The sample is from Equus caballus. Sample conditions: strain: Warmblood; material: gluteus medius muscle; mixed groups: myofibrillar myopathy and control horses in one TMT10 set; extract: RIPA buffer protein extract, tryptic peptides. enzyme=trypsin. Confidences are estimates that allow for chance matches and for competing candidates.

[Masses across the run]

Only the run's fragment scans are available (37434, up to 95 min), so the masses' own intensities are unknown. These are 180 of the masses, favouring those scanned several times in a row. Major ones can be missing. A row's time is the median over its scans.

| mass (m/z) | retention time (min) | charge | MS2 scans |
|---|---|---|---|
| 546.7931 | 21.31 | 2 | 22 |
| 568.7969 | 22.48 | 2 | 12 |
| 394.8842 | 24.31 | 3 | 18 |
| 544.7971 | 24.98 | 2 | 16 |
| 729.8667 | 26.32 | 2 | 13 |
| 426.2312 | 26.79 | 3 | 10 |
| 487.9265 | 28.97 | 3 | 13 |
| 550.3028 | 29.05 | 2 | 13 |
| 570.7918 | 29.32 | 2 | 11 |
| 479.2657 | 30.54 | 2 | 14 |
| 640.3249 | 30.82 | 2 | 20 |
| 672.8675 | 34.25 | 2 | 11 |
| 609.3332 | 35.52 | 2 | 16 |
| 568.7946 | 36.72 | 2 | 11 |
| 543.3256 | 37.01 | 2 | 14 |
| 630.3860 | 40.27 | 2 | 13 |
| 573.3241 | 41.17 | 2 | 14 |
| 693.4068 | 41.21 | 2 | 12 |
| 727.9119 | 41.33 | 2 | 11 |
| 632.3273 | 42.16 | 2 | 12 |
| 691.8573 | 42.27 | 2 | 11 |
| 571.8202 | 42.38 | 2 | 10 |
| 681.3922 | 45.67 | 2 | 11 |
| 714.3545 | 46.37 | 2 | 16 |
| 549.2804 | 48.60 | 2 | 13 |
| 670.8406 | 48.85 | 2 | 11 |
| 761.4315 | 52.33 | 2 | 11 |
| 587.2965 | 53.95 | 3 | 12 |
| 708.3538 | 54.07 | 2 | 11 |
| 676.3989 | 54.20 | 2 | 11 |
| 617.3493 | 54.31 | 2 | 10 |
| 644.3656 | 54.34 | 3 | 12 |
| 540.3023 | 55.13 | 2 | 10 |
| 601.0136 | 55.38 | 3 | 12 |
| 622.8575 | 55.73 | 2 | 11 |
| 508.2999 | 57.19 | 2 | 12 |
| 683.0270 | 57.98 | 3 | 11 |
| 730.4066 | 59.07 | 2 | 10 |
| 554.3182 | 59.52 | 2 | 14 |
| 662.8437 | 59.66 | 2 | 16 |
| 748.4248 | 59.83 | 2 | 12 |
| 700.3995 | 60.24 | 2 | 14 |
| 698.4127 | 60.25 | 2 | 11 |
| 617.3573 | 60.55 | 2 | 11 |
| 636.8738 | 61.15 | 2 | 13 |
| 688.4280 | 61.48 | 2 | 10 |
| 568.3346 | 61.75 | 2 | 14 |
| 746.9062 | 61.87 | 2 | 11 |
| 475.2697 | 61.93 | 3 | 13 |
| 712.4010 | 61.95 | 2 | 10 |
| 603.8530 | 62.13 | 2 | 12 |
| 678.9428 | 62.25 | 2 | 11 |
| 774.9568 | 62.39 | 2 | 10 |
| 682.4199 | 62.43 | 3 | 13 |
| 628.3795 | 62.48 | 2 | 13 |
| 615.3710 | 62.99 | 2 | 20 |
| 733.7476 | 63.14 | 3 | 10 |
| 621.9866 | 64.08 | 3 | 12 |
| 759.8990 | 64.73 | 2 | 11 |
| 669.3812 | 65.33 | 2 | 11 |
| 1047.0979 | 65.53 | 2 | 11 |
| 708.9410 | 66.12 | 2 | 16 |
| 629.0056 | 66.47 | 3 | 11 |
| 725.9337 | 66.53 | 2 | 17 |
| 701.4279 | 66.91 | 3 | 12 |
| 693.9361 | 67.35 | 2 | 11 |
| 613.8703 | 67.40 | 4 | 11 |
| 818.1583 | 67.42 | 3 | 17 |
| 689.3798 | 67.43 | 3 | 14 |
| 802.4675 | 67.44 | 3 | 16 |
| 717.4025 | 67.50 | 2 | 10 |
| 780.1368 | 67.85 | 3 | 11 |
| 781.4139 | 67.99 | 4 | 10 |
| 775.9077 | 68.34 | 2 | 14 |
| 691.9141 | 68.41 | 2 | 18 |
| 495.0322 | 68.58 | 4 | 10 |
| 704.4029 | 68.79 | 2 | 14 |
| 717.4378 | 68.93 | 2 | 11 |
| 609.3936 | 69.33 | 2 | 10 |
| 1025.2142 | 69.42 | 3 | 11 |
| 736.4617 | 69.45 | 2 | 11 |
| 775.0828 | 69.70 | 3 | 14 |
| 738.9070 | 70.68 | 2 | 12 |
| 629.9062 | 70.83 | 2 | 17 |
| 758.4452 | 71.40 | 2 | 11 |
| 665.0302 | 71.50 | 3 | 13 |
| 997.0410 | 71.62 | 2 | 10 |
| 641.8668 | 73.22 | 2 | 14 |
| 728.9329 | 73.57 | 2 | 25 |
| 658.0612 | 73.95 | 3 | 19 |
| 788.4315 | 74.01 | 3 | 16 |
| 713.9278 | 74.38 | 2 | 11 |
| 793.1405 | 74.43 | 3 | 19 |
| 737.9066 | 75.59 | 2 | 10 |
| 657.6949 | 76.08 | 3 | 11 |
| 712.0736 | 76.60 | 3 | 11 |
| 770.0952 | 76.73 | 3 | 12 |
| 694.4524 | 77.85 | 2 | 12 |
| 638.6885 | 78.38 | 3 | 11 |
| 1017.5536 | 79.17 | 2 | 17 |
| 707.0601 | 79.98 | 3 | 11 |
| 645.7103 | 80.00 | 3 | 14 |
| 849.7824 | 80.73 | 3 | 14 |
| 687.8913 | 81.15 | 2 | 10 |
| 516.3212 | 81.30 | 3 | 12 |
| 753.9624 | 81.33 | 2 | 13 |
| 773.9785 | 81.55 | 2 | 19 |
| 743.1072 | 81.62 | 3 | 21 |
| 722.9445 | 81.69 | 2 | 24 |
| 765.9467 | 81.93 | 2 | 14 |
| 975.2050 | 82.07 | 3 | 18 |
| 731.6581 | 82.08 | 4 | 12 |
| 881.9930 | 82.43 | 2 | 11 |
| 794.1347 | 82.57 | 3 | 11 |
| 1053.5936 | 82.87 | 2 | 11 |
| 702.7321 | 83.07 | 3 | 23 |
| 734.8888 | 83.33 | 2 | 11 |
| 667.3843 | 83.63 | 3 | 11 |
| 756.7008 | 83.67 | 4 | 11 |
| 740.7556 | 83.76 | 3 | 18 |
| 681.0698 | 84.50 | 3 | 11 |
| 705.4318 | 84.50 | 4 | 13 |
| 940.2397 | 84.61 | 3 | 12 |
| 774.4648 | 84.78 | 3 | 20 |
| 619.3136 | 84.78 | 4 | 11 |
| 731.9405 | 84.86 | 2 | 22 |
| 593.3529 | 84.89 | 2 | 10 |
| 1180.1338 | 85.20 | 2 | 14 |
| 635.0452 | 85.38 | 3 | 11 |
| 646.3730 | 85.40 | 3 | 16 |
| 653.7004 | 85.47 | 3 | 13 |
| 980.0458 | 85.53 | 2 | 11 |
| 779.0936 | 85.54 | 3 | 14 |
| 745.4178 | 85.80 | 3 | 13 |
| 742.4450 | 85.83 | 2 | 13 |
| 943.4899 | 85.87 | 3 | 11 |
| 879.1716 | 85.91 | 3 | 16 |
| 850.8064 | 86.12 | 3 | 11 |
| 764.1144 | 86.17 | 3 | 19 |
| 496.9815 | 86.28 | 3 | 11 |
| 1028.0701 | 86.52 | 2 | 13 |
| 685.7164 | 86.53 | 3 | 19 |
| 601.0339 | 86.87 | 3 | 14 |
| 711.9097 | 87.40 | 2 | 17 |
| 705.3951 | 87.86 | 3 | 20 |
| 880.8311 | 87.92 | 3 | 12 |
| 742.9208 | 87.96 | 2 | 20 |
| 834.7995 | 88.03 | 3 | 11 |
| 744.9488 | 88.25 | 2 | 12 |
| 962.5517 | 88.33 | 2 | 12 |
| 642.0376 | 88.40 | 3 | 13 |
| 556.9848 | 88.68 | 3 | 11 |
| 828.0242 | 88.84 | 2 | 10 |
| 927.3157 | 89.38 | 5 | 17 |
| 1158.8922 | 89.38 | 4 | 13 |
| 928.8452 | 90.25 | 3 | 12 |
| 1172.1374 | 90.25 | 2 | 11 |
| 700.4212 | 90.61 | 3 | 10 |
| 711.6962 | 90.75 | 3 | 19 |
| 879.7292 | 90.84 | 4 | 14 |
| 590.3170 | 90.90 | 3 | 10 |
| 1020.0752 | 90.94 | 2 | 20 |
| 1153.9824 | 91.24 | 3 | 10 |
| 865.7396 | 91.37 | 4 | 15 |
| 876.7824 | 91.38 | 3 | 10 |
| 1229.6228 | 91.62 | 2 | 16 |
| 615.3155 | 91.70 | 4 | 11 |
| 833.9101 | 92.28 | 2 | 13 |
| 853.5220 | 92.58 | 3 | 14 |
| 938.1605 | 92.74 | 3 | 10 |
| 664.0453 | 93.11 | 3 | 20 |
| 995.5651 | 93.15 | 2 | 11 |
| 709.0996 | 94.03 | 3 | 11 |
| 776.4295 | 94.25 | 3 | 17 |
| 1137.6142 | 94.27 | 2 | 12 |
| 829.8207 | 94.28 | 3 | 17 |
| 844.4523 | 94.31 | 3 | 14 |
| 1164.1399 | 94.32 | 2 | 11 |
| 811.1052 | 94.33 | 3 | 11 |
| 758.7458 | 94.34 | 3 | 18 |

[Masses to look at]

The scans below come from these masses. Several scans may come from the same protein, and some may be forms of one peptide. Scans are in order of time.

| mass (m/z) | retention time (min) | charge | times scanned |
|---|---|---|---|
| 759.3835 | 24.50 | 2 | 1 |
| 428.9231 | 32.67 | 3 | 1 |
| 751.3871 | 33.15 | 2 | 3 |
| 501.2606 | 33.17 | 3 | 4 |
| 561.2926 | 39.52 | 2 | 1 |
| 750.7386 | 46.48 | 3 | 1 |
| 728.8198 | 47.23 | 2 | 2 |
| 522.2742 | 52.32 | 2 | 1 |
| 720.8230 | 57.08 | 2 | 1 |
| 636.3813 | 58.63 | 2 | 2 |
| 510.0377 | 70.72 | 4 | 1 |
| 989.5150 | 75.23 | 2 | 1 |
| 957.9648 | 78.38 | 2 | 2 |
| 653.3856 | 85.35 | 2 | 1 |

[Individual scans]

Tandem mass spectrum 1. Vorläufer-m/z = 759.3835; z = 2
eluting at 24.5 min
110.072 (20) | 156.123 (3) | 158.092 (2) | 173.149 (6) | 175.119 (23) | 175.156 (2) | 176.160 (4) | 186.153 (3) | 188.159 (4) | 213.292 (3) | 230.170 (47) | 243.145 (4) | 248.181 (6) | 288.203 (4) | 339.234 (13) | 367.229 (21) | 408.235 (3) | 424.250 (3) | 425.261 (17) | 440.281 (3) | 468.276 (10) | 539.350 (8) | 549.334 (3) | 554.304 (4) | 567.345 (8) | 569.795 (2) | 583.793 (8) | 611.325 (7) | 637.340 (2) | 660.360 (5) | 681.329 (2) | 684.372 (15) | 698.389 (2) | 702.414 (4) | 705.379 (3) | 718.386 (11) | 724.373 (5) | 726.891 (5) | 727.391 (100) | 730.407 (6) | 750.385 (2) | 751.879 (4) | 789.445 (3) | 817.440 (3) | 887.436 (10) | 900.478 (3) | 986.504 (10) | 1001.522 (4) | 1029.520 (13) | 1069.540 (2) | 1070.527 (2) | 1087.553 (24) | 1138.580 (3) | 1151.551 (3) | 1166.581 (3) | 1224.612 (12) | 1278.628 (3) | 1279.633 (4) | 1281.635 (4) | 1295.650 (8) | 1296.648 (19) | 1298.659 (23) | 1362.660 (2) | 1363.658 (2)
Labelled peaks: 727.39: prec-CH4SO^2 | 230.17: intact tag | 1087.55: y9-CH4SO | 175.12: y1 | 367.23: b1 | 110.07: imm H | 425.26: y3 | 339.23: a1 | 1029.52: b7-CH4SO | 986.50: y8-CH4SO | 887.44: y7-CH4SO | 468.28: b2 | 539.35: a3 | 567.35: b3 | 730.41: b4 | 724.37: y6-CH4SO | 554.30: y4 | 702.41: a4 | 288.20: y2 | 408.24: y3-NH3 | 1166.58: b8-CH4SO | 549.33: b3-H2O | 900.48: b6-CH4SO | 817.44: b5 | 789.45: a5 | 1151.55: y9 | 440.28: a2 | 637.34: y5-CH4SO | 750.39: prec-H2O^2 | 158.09: y1-NH3
Best candidate: [+229.1629]-HTVYSM[+15.9949]EHIR, 0.99

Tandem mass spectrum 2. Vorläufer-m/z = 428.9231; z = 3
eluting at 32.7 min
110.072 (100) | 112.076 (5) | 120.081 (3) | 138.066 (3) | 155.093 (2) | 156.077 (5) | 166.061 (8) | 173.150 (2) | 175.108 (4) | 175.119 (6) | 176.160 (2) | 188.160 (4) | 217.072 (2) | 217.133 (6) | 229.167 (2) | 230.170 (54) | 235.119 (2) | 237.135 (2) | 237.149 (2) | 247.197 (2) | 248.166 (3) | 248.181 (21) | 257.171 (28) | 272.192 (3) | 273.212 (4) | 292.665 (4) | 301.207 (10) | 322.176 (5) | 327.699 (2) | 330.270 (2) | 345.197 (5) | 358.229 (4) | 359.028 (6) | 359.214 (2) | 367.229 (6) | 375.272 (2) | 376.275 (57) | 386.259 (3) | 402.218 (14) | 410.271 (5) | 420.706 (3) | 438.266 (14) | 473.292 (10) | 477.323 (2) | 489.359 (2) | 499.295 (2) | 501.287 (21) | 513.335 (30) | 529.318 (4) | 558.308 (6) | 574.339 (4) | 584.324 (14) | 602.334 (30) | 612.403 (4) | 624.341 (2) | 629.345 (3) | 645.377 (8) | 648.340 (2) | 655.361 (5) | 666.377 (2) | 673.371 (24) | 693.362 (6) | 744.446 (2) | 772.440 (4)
Labelled peaks: 110.07: imm H | 376.28: y1 | 230.17: intact tag | 513.34: y2 | 602.33: b4 | 257.17: y2^2 | 673.37: b5 | 501.29: b3 | 402.22: b2 | 584.32: b4-H2O | 473.29: a3 | 645.38: a5 | 655.36: b5-H2O | 345.20: b1 | 772.44: b6 | 612.40: y3 | 574.34: a4 | 237.14: internal VH | 744.45: a6
Best candidate: [+229.1629]-DGVTAVHK[+229.1629], 0.99

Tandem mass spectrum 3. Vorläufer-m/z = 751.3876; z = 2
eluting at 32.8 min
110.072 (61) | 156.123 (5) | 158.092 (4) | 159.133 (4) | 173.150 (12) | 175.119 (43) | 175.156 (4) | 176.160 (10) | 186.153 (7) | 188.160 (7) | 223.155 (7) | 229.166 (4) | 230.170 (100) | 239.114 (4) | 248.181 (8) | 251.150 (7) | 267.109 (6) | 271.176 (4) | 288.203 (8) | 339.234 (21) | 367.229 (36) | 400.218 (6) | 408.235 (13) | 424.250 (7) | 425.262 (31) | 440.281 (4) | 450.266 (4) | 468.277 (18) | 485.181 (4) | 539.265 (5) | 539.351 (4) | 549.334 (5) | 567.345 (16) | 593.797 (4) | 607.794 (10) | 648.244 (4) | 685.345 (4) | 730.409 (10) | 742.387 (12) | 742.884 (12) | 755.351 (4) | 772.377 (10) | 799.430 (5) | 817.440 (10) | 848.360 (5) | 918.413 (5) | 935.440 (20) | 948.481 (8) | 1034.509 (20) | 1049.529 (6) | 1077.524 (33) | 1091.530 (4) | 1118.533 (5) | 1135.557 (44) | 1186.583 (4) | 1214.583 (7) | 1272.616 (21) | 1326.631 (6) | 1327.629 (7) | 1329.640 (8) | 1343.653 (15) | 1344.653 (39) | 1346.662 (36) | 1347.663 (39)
Against scan 1, this peptide measures about 15.99 Da lighter. Shared peaks include scan 1's b1, b2, b3, b4, b5, y1, y2 and y3. Shifted by that mass: scan 1's y9 to 1135.56.
Labelled peaks: 230.17: intact tag | 110.07: imm H | 1135.56: y9 | 175.12: y1 | 367.23: b1 | 1077.52: b7 | 425.26: y3 | 339.23: a1 | 935.44: y7 | 1034.51: y8 | 468.28: b2 | 567.35: b3 | 408.24: y3-NH3 | 742.88: prec-NH3^2 | 742.39: prec-H2O^2 | 817.44: b5 | 730.41: b4 | 607.79: b8^2 | 772.38: y6 | 288.20: y2 | 948.48: b6 | 223.16: internal HI-CO | 251.15: internal HI | 1214.58: b8 | 400.22: b5-H2O^2 | 267.11: internal EH | 1049.53: a7 | 549.33: b3-H2O | 1118.53: y9-NH3 | 918.41: y7-NH3 | 539.27: b7^2 | 799.43: b5-H2O | 440.28: a2 | 685.35: y5 | 271.18: y2-NH3 | 755.35: y6-NH3 | 539.35: a3 | 485.18: internal SMEH | 158.09: y1-NH3 | 239.11: internal EH-CO | 450.27: b2-H2O | 1186.58: a8
Best candidate: [+229.1629]-HTVYSMEHIR, 0.99

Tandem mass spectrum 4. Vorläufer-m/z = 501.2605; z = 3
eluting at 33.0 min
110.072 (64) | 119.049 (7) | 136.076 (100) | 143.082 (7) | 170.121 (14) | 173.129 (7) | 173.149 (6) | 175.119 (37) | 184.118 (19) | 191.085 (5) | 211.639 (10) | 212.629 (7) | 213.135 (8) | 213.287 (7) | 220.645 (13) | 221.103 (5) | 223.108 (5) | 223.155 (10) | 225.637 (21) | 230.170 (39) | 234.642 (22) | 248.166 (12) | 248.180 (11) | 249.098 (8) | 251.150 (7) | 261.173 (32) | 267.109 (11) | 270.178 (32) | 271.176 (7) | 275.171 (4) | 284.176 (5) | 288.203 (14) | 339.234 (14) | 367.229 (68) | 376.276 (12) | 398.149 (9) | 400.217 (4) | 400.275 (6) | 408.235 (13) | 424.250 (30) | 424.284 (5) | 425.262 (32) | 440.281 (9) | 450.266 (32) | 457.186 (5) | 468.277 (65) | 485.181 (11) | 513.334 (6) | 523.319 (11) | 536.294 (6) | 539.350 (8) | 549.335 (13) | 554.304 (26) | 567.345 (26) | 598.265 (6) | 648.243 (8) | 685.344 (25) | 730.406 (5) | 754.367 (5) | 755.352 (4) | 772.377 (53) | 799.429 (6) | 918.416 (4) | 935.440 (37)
The same neutral mass as scan 3, in a different charge state and at about the same time. Shared peaks include that scan's b3, b4, y1, y2, y3, y5, y6 and y7.
Labelled peaks: 136.08: imm Y | 367.23: b1 | 468.28: b2 | 110.07: imm H | 772.38: y6 | 230.17: intact tag | 935.44: y7 | 175.12: y1 | 450.27: b2-H2O | 425.26: y3 | 567.35: b3 | 554.30: y4 | 685.34: y5 | 234.64: b2^2 | 225.64: b2-H2O^2 | 184.12: b1^2 | 288.20: y2 | 339.23: a1 | 408.24: y3-NH3 | 549.34: b3-H2O | 485.18: internal SMEH | 267.11: internal EH | 223.16: internal HI-CO | 440.28: a2 | 398.15: internal MEH | 213.14: y3^2 | 249.10: internal EH-H2O | 539.35: a3 | 251.15: internal HI | 271.18: y2-NH3 | 799.43: b5-H2O | 536.29: y4-H2O | 754.37: y6-H2O | 284.18: b3^2 | 730.41: b4 | 918.42: y7-NH3 | 755.35: y6-NH3 | 275.17: b3-H2O^2 | 400.22: b5-H2O^2
Best candidate: [+229.1629]-HTVYSMEHIR, 0.99

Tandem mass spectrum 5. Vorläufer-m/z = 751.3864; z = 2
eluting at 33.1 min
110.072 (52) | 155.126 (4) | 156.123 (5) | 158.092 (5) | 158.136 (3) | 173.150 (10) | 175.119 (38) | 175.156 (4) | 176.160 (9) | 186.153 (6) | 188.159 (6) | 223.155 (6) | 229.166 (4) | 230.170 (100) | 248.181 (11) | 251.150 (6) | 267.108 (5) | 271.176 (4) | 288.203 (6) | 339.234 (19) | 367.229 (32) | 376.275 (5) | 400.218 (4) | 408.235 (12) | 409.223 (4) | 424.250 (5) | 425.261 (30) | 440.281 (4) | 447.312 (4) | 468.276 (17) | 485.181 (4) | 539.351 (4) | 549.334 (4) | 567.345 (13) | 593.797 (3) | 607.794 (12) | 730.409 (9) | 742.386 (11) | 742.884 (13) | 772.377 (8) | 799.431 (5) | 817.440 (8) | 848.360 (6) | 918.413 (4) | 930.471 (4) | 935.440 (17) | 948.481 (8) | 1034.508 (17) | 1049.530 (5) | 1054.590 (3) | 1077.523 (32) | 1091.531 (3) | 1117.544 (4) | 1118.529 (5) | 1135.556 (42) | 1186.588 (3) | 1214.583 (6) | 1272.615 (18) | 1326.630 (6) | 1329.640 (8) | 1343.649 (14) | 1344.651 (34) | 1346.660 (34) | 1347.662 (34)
Same neutral mass as scan 4, in a different charge state and at about the same time. The peaks in common include that scan's b2, b3, b4, y1, y2, y3, y6 and y7.
Labelled peaks: 230.17: intact tag | 110.07: imm H | 1135.56: y9 | 175.12: y1 | 1077.52: b7 | 367.23: b1 | 425.26: y3 | 339.23: a1 | 935.44: y7 | 468.28: b2 | 1034.51: y8 | 742.88: prec-NH3^2 | 567.35: b3 | 607.79: b8^2 | 408.24: y3-NH3 | 742.39: prec-H2O^2 | 730.41: b4 | 772.38: y6 | 817.44: b5 | 948.48: b6 | 251.15: internal HI | 223.16: internal HI-CO | 288.20: y2 | 1214.58: b8 | 1118.53: y9-NH3 | 799.43: b5-H2O | 1049.53: a7 | 267.11: internal EH | 158.09: y1-NH3 | 930.47: b6-H2O | 271.18: y2-NH3 | 409.22: b5^2 | 549.33: b3-H2O | 400.22: b5-H2O^2 | 918.41: y7-NH3 | 539.35: a3 | 1117.54: y9-H2O | 485.18: internal SMEH | 440.28: a2 | 1186.59: a8
Best candidate: [+229.1629]-HTVYSMEHIR, 0.99

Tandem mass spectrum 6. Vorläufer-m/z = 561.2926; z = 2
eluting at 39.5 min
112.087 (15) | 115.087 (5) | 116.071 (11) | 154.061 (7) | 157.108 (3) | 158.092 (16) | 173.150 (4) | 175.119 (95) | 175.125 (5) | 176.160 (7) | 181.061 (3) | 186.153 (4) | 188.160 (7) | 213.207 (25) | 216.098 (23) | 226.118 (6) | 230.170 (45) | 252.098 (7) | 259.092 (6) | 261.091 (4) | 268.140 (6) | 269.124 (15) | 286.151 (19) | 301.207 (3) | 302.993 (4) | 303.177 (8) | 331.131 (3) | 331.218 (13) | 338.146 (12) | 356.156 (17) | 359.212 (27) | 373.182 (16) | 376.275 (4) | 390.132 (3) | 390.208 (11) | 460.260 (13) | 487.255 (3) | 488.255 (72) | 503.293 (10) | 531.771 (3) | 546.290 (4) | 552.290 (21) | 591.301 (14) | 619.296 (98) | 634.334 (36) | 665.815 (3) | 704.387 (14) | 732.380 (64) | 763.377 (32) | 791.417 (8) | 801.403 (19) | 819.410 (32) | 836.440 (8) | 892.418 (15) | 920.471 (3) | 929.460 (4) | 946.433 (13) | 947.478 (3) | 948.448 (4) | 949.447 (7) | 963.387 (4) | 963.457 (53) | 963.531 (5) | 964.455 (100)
Labelled peaks: 619.30: b3 | 175.12: y1 | 488.26: b2 | 732.38: b4 | 230.17: intact tag | 634.33: y5 | 763.38: y6 | 819.41: b5 | 359.21: b1 | 216.10: internal SQ | 552.29: prec-H2O^2 | 801.40: b5-H2O | 286.15: y2-NH3 | 158.09: y1-NH3 | 373.18: y3-NH3 | 112.09: imm R-NH3 | 591.30: a3 | 704.39: a4 | 331.22: a1 | 460.26: a2 | 390.21: y3 | 503.29: y4 | 791.42: a5 | 303.18: y2 | 261.09: internal EM | 929.46: b6-H2O | 947.48: b6 | 157.11: y1-H2O
Best candidate: [+229.1629]-EEMLSQR, 0.99

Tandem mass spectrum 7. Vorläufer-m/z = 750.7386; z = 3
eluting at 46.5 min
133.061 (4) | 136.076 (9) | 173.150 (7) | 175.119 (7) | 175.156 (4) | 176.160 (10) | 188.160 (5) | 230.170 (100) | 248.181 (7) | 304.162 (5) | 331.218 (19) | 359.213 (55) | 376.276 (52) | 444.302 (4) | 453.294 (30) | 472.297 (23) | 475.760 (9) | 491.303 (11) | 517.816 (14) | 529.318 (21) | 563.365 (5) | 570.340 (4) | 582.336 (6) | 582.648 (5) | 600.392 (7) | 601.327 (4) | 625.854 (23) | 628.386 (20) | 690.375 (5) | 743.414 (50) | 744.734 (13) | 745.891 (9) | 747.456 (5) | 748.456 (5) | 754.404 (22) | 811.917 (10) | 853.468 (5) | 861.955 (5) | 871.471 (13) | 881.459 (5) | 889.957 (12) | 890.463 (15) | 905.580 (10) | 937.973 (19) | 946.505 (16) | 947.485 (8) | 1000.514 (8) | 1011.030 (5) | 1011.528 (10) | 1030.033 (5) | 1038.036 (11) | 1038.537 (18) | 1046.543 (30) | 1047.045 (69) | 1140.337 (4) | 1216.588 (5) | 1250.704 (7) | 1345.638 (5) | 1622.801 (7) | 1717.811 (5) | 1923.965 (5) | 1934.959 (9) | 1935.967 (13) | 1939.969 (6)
Labelled peaks: 230.17: intact tag | 359.21: b1 | 376.28: y1 | 743.41: b5 | 453.29: y4^2 | 472.30: b2 | 625.85: y7^2 | 754.40: y9^2 | 529.32: b3 | 628.39: b4 | 937.97: b13^2 | 331.22: a1 | 946.51: y13^2 | 890.46: y12^2 M+1 | 517.82: y5^2 | 871.47: b6 | 744.73: prec-H2O^3 | 889.96: y12^2 | 491.30: y2 | 811.92: y10^2 | 905.58: y4 | 745.89: y9-NH3^2 | 1000.51: b7 | 1250.70: y7 | 600.39: a4 | 582.34: y6^2 | 853.47: b6-H2O | 690.38: y8^2 | 1216.59: b9 | 1345.64: b10 | 444.30: a2
Best candidate: [+229.1629]-ELGVDQESEEGK[+229.1629]DK[+229.1629], 0.99

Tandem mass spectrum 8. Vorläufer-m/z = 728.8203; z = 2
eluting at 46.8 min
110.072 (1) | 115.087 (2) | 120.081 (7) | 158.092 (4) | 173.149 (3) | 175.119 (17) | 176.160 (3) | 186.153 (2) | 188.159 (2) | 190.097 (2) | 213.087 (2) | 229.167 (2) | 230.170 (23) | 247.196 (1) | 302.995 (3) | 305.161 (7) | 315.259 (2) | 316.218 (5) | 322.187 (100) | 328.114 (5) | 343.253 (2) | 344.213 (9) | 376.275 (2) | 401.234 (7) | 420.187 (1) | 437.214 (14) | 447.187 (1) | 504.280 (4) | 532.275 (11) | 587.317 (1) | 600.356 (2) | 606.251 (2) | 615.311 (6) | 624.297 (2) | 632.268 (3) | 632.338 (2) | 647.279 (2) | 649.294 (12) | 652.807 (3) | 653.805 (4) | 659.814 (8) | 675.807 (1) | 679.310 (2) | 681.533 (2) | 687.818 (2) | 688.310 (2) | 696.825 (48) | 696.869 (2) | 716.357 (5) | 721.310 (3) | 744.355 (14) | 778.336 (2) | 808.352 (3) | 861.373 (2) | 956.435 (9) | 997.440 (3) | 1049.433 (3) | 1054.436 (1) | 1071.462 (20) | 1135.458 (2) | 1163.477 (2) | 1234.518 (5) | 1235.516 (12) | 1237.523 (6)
Labelled peaks: 322.19: y2 | 696.83: prec-CH4SO^2 | 230.17: intact tag | 1071.46: b8-CH4SO | 175.12: y1 | 437.21: y3 | 744.36: b5-CH4SO | 649.29: y5 | 532.28: b3 | 344.21: b1 | 956.44: b7-CH4SO | 120.08: imm F | 401.23: b2 | 305.16: y2-NH3 | 615.31: b4-CH4SO | 316.22: a1 | 328.11: internal PDD | 158.09: y1-NH3 | 504.28: a3 | 1049.43: y9-CH4SO | 808.35: b5 | 632.27: y5-NH3 | 861.37: y7-CH4SO | 213.09: internal PD | 1135.46: b8 | 679.31: b4 | 778.34: y6 | 420.19: y3-NH3
Best candidate: [+229.1629]-NGMM[+15.9949]EPDDFR, 0.95

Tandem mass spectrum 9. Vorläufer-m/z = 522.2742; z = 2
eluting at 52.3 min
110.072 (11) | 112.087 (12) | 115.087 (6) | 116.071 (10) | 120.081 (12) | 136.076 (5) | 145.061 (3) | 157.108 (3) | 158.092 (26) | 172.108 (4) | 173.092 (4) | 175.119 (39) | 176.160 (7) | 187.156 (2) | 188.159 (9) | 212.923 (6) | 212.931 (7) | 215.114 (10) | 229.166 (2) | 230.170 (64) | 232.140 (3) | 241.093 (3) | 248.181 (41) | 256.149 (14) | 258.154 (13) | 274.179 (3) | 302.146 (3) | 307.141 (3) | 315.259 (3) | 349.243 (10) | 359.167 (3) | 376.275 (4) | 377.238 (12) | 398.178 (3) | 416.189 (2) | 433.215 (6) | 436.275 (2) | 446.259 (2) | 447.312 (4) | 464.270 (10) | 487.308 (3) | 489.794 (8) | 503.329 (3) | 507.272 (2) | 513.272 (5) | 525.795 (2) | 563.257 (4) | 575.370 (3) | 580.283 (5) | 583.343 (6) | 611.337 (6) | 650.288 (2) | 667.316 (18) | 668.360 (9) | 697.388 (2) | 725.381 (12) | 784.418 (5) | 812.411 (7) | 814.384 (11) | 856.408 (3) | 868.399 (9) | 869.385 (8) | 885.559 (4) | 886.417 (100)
Labelled peaks: 230.17: intact tag | 175.12: y1 | 158.09: y1-NH3 | 667.32: y7 | 112.09: imm R-NH3 | 377.24: b1 | 725.38: b5 | 120.08: imm F | 464.27: b2 | 215.11: y2-NH3 | 349.24: a1 | 668.36: b4 | 812.41: b6 | 583.34: a3 | 433.22: y5 | 611.34: b3 | 513.27: prec-H2O^2 | 580.28: y6 | 784.42: a6 | 563.26: y6-NH3 | 232.14: y2 | 302.15: y3-NH3 | 157.11: y1-H2O | 359.17: y4-NH3 | 446.26: b2-H2O | 436.28: a2 | 697.39: a5 | 416.19: y5-NH3 | 650.29: y7-NH3
Best candidate: [+229.1629]-FSFGGSGR, 0.99

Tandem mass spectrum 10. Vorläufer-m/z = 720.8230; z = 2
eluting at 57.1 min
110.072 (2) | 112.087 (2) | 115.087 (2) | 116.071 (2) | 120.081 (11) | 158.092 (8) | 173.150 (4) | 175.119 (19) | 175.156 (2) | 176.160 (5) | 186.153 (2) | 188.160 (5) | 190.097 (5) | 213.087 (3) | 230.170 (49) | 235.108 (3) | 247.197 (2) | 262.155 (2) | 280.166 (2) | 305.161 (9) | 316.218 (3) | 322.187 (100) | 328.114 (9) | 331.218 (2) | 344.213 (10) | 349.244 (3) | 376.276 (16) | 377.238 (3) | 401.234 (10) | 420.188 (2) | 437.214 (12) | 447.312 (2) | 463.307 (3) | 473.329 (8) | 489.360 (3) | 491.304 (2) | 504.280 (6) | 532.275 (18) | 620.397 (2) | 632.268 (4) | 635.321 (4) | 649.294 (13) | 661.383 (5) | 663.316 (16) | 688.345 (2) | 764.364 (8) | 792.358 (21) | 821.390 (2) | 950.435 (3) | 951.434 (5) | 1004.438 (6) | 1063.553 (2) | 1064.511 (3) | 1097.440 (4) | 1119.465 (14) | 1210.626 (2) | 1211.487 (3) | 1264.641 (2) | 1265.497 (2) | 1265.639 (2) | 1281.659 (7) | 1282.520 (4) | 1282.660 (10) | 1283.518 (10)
Compared with scan 8, this peptide measures about 15.99 Da lighter. Shared peaks include scan 8's b1, b2, b3, y1, y2, y3 and y5. Moved by the same mass: that scan's b4 to 663.32, b5 to 792.36, b8 to 1119.47.
Labelled peaks: 322.19: y2 | 230.17: intact tag | 792.36: b5 | 175.12: y1 | 532.28: b3 | 663.32: b4 | 1119.47: b8 | 649.29: y5 | 437.21: y3 | 120.08: imm F | 401.23: b2 | 344.21: b1 | 305.16: y2-NH3 | 328.11: internal PDD | 764.36: a5 | 158.09: y1-NH3 | 1004.44: b7 | 504.28: a3 | 632.27: y5-NH3 | 635.32: a4 | 1097.44: y9 | 316.22: a1 | 213.09: internal PD | 112.09: imm R-NH3 | 420.19: y3-NH3
Best candidate: [+229.1629]-NGMMEPDDFR, 0.99

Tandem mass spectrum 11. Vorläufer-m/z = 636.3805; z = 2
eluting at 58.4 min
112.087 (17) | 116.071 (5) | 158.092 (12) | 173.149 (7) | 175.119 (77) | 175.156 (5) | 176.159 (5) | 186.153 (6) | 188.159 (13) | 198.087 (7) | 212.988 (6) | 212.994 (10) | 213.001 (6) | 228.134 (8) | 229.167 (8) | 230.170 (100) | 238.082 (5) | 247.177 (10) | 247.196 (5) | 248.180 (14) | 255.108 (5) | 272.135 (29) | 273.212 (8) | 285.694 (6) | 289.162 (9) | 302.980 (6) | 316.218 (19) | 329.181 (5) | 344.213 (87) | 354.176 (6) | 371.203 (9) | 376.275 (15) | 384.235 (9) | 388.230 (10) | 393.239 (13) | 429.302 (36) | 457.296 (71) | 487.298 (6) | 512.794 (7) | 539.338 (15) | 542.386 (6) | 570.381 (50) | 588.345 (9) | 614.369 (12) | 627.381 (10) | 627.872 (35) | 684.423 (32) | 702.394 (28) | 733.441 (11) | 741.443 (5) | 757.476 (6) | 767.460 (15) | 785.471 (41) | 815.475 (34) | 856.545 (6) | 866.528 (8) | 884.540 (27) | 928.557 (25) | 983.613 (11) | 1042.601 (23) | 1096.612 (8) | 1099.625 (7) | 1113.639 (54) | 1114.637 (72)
Labelled peaks: 230.17: intact tag | 344.21: b1 | 175.12: y1 | 457.30: b2 | 570.38: b3 | 785.47: b5 | 429.30: a2 | 627.87: prec-NH3^2 | 815.48: y7 | 684.42: b4 | 272.14: y2-NH3 | 702.39: y6 | 884.54: b6 | 928.56: y8 | 316.22: a1 | 112.09: imm R-NH3 | 767.46: b5-H2O | 158.09: y1-NH3 | 983.61: b7 | 627.38: prec-H2O^2 | 388.23: y3 | 371.20: y3-NH3 | 588.35: y5 | 289.16: y2 | 228.13: internal LN | 866.53: b6-H2O | 856.55: a6 | 487.30: y4 | 542.39: a3 | 757.48: a5 | 329.18: internal LNT
Best candidate: [+229.1629]-NILNTVVNR, 0.99

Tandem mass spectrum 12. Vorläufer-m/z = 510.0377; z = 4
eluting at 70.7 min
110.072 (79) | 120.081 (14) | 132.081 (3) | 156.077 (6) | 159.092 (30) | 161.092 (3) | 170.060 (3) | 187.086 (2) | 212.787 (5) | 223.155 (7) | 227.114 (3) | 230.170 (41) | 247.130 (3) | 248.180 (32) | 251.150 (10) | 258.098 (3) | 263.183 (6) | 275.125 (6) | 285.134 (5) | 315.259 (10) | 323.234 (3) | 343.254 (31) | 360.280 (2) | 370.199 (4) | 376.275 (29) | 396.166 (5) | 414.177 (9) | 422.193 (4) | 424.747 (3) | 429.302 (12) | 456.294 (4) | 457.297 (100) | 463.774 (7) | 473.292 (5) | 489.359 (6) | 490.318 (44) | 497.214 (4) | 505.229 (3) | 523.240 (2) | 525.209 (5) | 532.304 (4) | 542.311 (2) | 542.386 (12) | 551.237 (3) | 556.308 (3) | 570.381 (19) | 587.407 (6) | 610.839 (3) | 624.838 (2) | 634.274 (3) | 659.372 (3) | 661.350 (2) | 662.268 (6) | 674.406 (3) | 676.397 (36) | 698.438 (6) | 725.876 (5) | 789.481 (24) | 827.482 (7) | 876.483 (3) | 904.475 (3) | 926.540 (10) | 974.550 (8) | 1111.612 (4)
Labelled peaks: 457.30: b2 | 110.07: imm H | 490.32: y2 | 230.17: intact tag | 676.40: y3 | 343.25: b1 | 159.09: imm W | 376.28: y1 | 789.48: y4 | 570.38: b3 | 120.08: imm F | 429.30: a2 | 542.39: a3 | 251.15: internal HL | 926.54: y5 | 315.26: a1 | 414.18: internal EFH | 974.55: b6 | 223.16: internal HL-CO | 827.48: b5 | 463.77: y5^2 | 275.13: internal HH | 698.44: b4 | 285.13: internal FH | 473.29: y2-NH3 | 396.17: internal EFH-H2O | 725.88: y9-NH3^2 | 422.19: internal FHH | 1111.61: b7 | 532.30: y6^2 | 551.24: internal EFHH | 247.13: internal HH-CO | 556.31: b7^2 | 659.37: y3-NH3 | 661.35: y8-H2O^2 | 624.84: b8^2
Best candidate: [+229.1629]-LNLQEFHHLWNK[+229.1629], 0.99

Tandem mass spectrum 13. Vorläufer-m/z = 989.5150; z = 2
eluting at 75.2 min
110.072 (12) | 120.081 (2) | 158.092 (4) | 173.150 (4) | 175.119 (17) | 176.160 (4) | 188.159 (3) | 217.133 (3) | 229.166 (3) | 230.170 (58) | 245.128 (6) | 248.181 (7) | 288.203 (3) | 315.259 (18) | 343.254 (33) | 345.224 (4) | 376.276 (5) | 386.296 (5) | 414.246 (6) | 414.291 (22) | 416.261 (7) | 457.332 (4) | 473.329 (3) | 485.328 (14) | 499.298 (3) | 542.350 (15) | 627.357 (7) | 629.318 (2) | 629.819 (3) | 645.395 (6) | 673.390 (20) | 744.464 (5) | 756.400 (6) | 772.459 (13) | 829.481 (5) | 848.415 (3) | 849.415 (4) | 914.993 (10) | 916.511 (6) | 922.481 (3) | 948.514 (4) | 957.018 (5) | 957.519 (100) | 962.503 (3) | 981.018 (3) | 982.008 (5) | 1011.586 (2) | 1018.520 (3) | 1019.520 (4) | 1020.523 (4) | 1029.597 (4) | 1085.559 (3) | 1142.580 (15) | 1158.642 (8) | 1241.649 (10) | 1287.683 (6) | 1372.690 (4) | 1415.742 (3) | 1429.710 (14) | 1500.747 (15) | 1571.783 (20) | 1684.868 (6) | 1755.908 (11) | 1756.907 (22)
Labelled peaks: 957.52: prec-CH4SO^2 | 230.17: intact tag | 343.25: b1 | 414.29: b2 | 1571.78: y16-CH4SO | 673.39: b5 | 315.26: a1 | 175.12: y1 | 1142.58: y11-CH4SO | 1500.75: y15-CH4SO | 542.35: b4 | 1429.71: y14-CH4SO | 485.33: b3 | 772.46: b6 | 1241.65: y12-CH4SO | 1158.64: b10 | 627.36: y6-CH4SO | 416.26: y4 | 756.40: y7-CH4SO | 1287.68: b11 | 916.51: b8 | 645.40: a5 | 386.30: a2 | 829.48: b7 | 744.46: a6 | 1029.60: b9 | 345.22: y3 | 457.33: a3 | 158.09: y1-NH3 | 1372.69: y13-CH4SO | 1415.74: b12 | 1085.56: y10-CH4SO | 288.20: y2 | 499.30: y5-CH4SO | 1011.59: b9-H2O
Best candidate: [+229.1629]-LAAGMVGSLEEQM[+15.9949]AGLR, 0.99

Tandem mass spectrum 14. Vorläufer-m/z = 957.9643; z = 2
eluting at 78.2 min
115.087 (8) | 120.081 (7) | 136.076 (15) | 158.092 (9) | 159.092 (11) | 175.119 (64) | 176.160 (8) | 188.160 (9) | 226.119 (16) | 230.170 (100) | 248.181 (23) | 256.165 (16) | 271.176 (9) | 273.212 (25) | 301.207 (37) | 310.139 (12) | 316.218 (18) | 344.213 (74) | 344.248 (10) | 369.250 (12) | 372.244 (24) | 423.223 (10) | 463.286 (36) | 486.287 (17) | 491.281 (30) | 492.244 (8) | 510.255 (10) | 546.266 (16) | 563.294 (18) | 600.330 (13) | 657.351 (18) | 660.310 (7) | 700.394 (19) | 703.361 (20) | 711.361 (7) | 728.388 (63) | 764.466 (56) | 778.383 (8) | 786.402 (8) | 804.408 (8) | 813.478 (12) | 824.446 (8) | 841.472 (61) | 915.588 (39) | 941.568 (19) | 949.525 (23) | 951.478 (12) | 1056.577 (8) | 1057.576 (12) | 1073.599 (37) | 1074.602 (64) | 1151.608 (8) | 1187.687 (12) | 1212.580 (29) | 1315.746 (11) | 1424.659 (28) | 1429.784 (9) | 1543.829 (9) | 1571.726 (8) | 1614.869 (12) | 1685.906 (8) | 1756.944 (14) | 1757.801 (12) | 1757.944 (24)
Labelled peaks: 230.17: intact tag | 344.21: b1 | 175.12: y1 | 463.29: a2 | 491.28: b2 | 1212.58: y9 | 1424.66: y11 | 703.36: b4 | 563.29: y4 | 316.22: a1 | 546.27: y4-NH3 | 136.08: imm Y | 951.48: b6 | 159.09: imm W | 158.09: y1-NH3 | 786.40: b5-H2O | 1571.73: y12 | 778.38: y6 | 804.41: b5 | 120.08: imm F | 660.31: y5-NH3
Best candidate: [+229.1629]-NFPDTFWTNPQYR, 0.99
Probable co-eluting peptide: [+229.1629]-AANNGALPPDLSYIIR, 2+, precursor 957.53. Ions: 372.24: b2 | 486.29: b3 | 600.33: b4 | 657.35: b5 | 728.39: b6 | 764.47: y6 | 841.47: b7 | 1073.60: y9

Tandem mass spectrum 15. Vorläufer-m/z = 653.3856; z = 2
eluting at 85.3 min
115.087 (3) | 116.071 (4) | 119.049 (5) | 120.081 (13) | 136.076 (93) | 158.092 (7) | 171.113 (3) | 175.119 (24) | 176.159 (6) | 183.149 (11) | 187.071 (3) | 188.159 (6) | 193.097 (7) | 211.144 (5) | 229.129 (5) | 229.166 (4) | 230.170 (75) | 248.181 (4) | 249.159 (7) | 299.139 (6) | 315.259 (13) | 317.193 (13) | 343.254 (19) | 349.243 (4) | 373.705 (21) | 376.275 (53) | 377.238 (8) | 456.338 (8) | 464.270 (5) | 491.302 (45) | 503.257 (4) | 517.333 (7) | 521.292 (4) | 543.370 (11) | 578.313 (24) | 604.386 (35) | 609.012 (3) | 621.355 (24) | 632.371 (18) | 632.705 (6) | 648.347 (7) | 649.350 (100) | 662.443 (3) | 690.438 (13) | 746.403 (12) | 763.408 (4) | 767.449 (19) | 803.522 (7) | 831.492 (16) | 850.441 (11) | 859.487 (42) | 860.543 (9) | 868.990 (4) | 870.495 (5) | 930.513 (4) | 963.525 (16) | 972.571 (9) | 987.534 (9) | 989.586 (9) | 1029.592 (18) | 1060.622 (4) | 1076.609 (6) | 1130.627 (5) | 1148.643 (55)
Labelled peaks: 230.17: intact tag | 175.12: y1 | 343.25: b1 | 963.53: y9 | 690.44: b4 | 315.26: a1 | 317.19: y3 | 120.08: imm F | 543.37: b3 | 850.44: y8 | 989.59: b7 | 860.54: b6 | 456.34: b2 | 158.09: y1-NH3 | 803.52: b5 | 229.13: y2-NH3 | 763.41: y7 | 1060.62: b8 | 503.26: y5 | 662.44: a4
Best candidate: [+229.1629]-LLSFLGEAAR, 0.99
Probable co-eluting peptide: [+229.1629]-FSGGAPILGYYIDK[+229.1629], 3+, precursor 653.70. Ions: 376.28: y1 | 464.27: b2 | 491.30: y2 | 521.29: b3 | 578.31: b4 | 604.39: y3 | 649.35: b5 | 746.40: b6 | 767.45: y4 | 859.49: b7 | 930.51: y5 | 972.57: b8 | 987.53: y6 | 1029.59: b9

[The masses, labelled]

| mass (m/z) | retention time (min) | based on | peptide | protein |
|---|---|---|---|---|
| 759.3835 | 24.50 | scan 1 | [+229.1629]-HTVYSM[+15.9949]EHIR | ACTN3 |
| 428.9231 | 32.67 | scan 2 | [+229.1629]-DGVTAVHK[+229.1629] | ATAD3A |
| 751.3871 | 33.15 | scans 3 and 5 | [+229.1629]-HTVYSMEHIR | ACTN3 |
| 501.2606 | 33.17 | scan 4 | [+229.1629]-HTVYSMEHIR | ACTN3 |
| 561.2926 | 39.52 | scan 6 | [+229.1629]-EEMLSQR | ACTN3 |
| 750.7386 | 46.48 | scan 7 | [+229.1629]-ELGVDQESEEGK[+229.1629]DK[+229.1629] | CAPN3 |
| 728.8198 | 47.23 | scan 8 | [+229.1629]-NGMM[+15.9949]EPDDFR | ACTN3 |
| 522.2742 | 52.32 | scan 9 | [+229.1629]-FSFGGSGR | SAA1 |
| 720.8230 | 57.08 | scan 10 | [+229.1629]-NGMMEPDDFR | ACTN3 |
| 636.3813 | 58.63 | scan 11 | [+229.1629]-NILNTVVNR | CAPN3 |
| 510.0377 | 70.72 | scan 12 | [+229.1629]-LNLQEFHHLWNK[+229.1629] | CAPN3 |
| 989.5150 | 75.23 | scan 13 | [+229.1629]-LAAGMVGSLEEQM[+15.9949]AGLR | ACTN3 |
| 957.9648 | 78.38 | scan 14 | [+229.1629]-NFPDTFWTNPQYR | CAPN3 |
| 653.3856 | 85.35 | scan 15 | [+229.1629]-LLSFLGEAAR | SAA1 |

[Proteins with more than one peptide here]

- Scans 1, 3, 4, 5, 6, 8, 10 and 13: 4 peptides of Actinin alpha 3 (ACTN3, E7D103). These scans cover residues 429-435, 671-687, 720-729 and 778-787 of its 902 residues.
- Scans 7, 11, 12 and 14: 4 peptides of Calpain-3 (CAPN3, A0A5F5Q268). These scans cover residues 449-461, 614-627, 675-683 and 712-723 of its 821 residues.
- Scans 9 and 15: 2 peptides of Serum amyloid A protein (SAA1, P19857). These scans cover residues 1-10 and 70-77 of its 110 residues.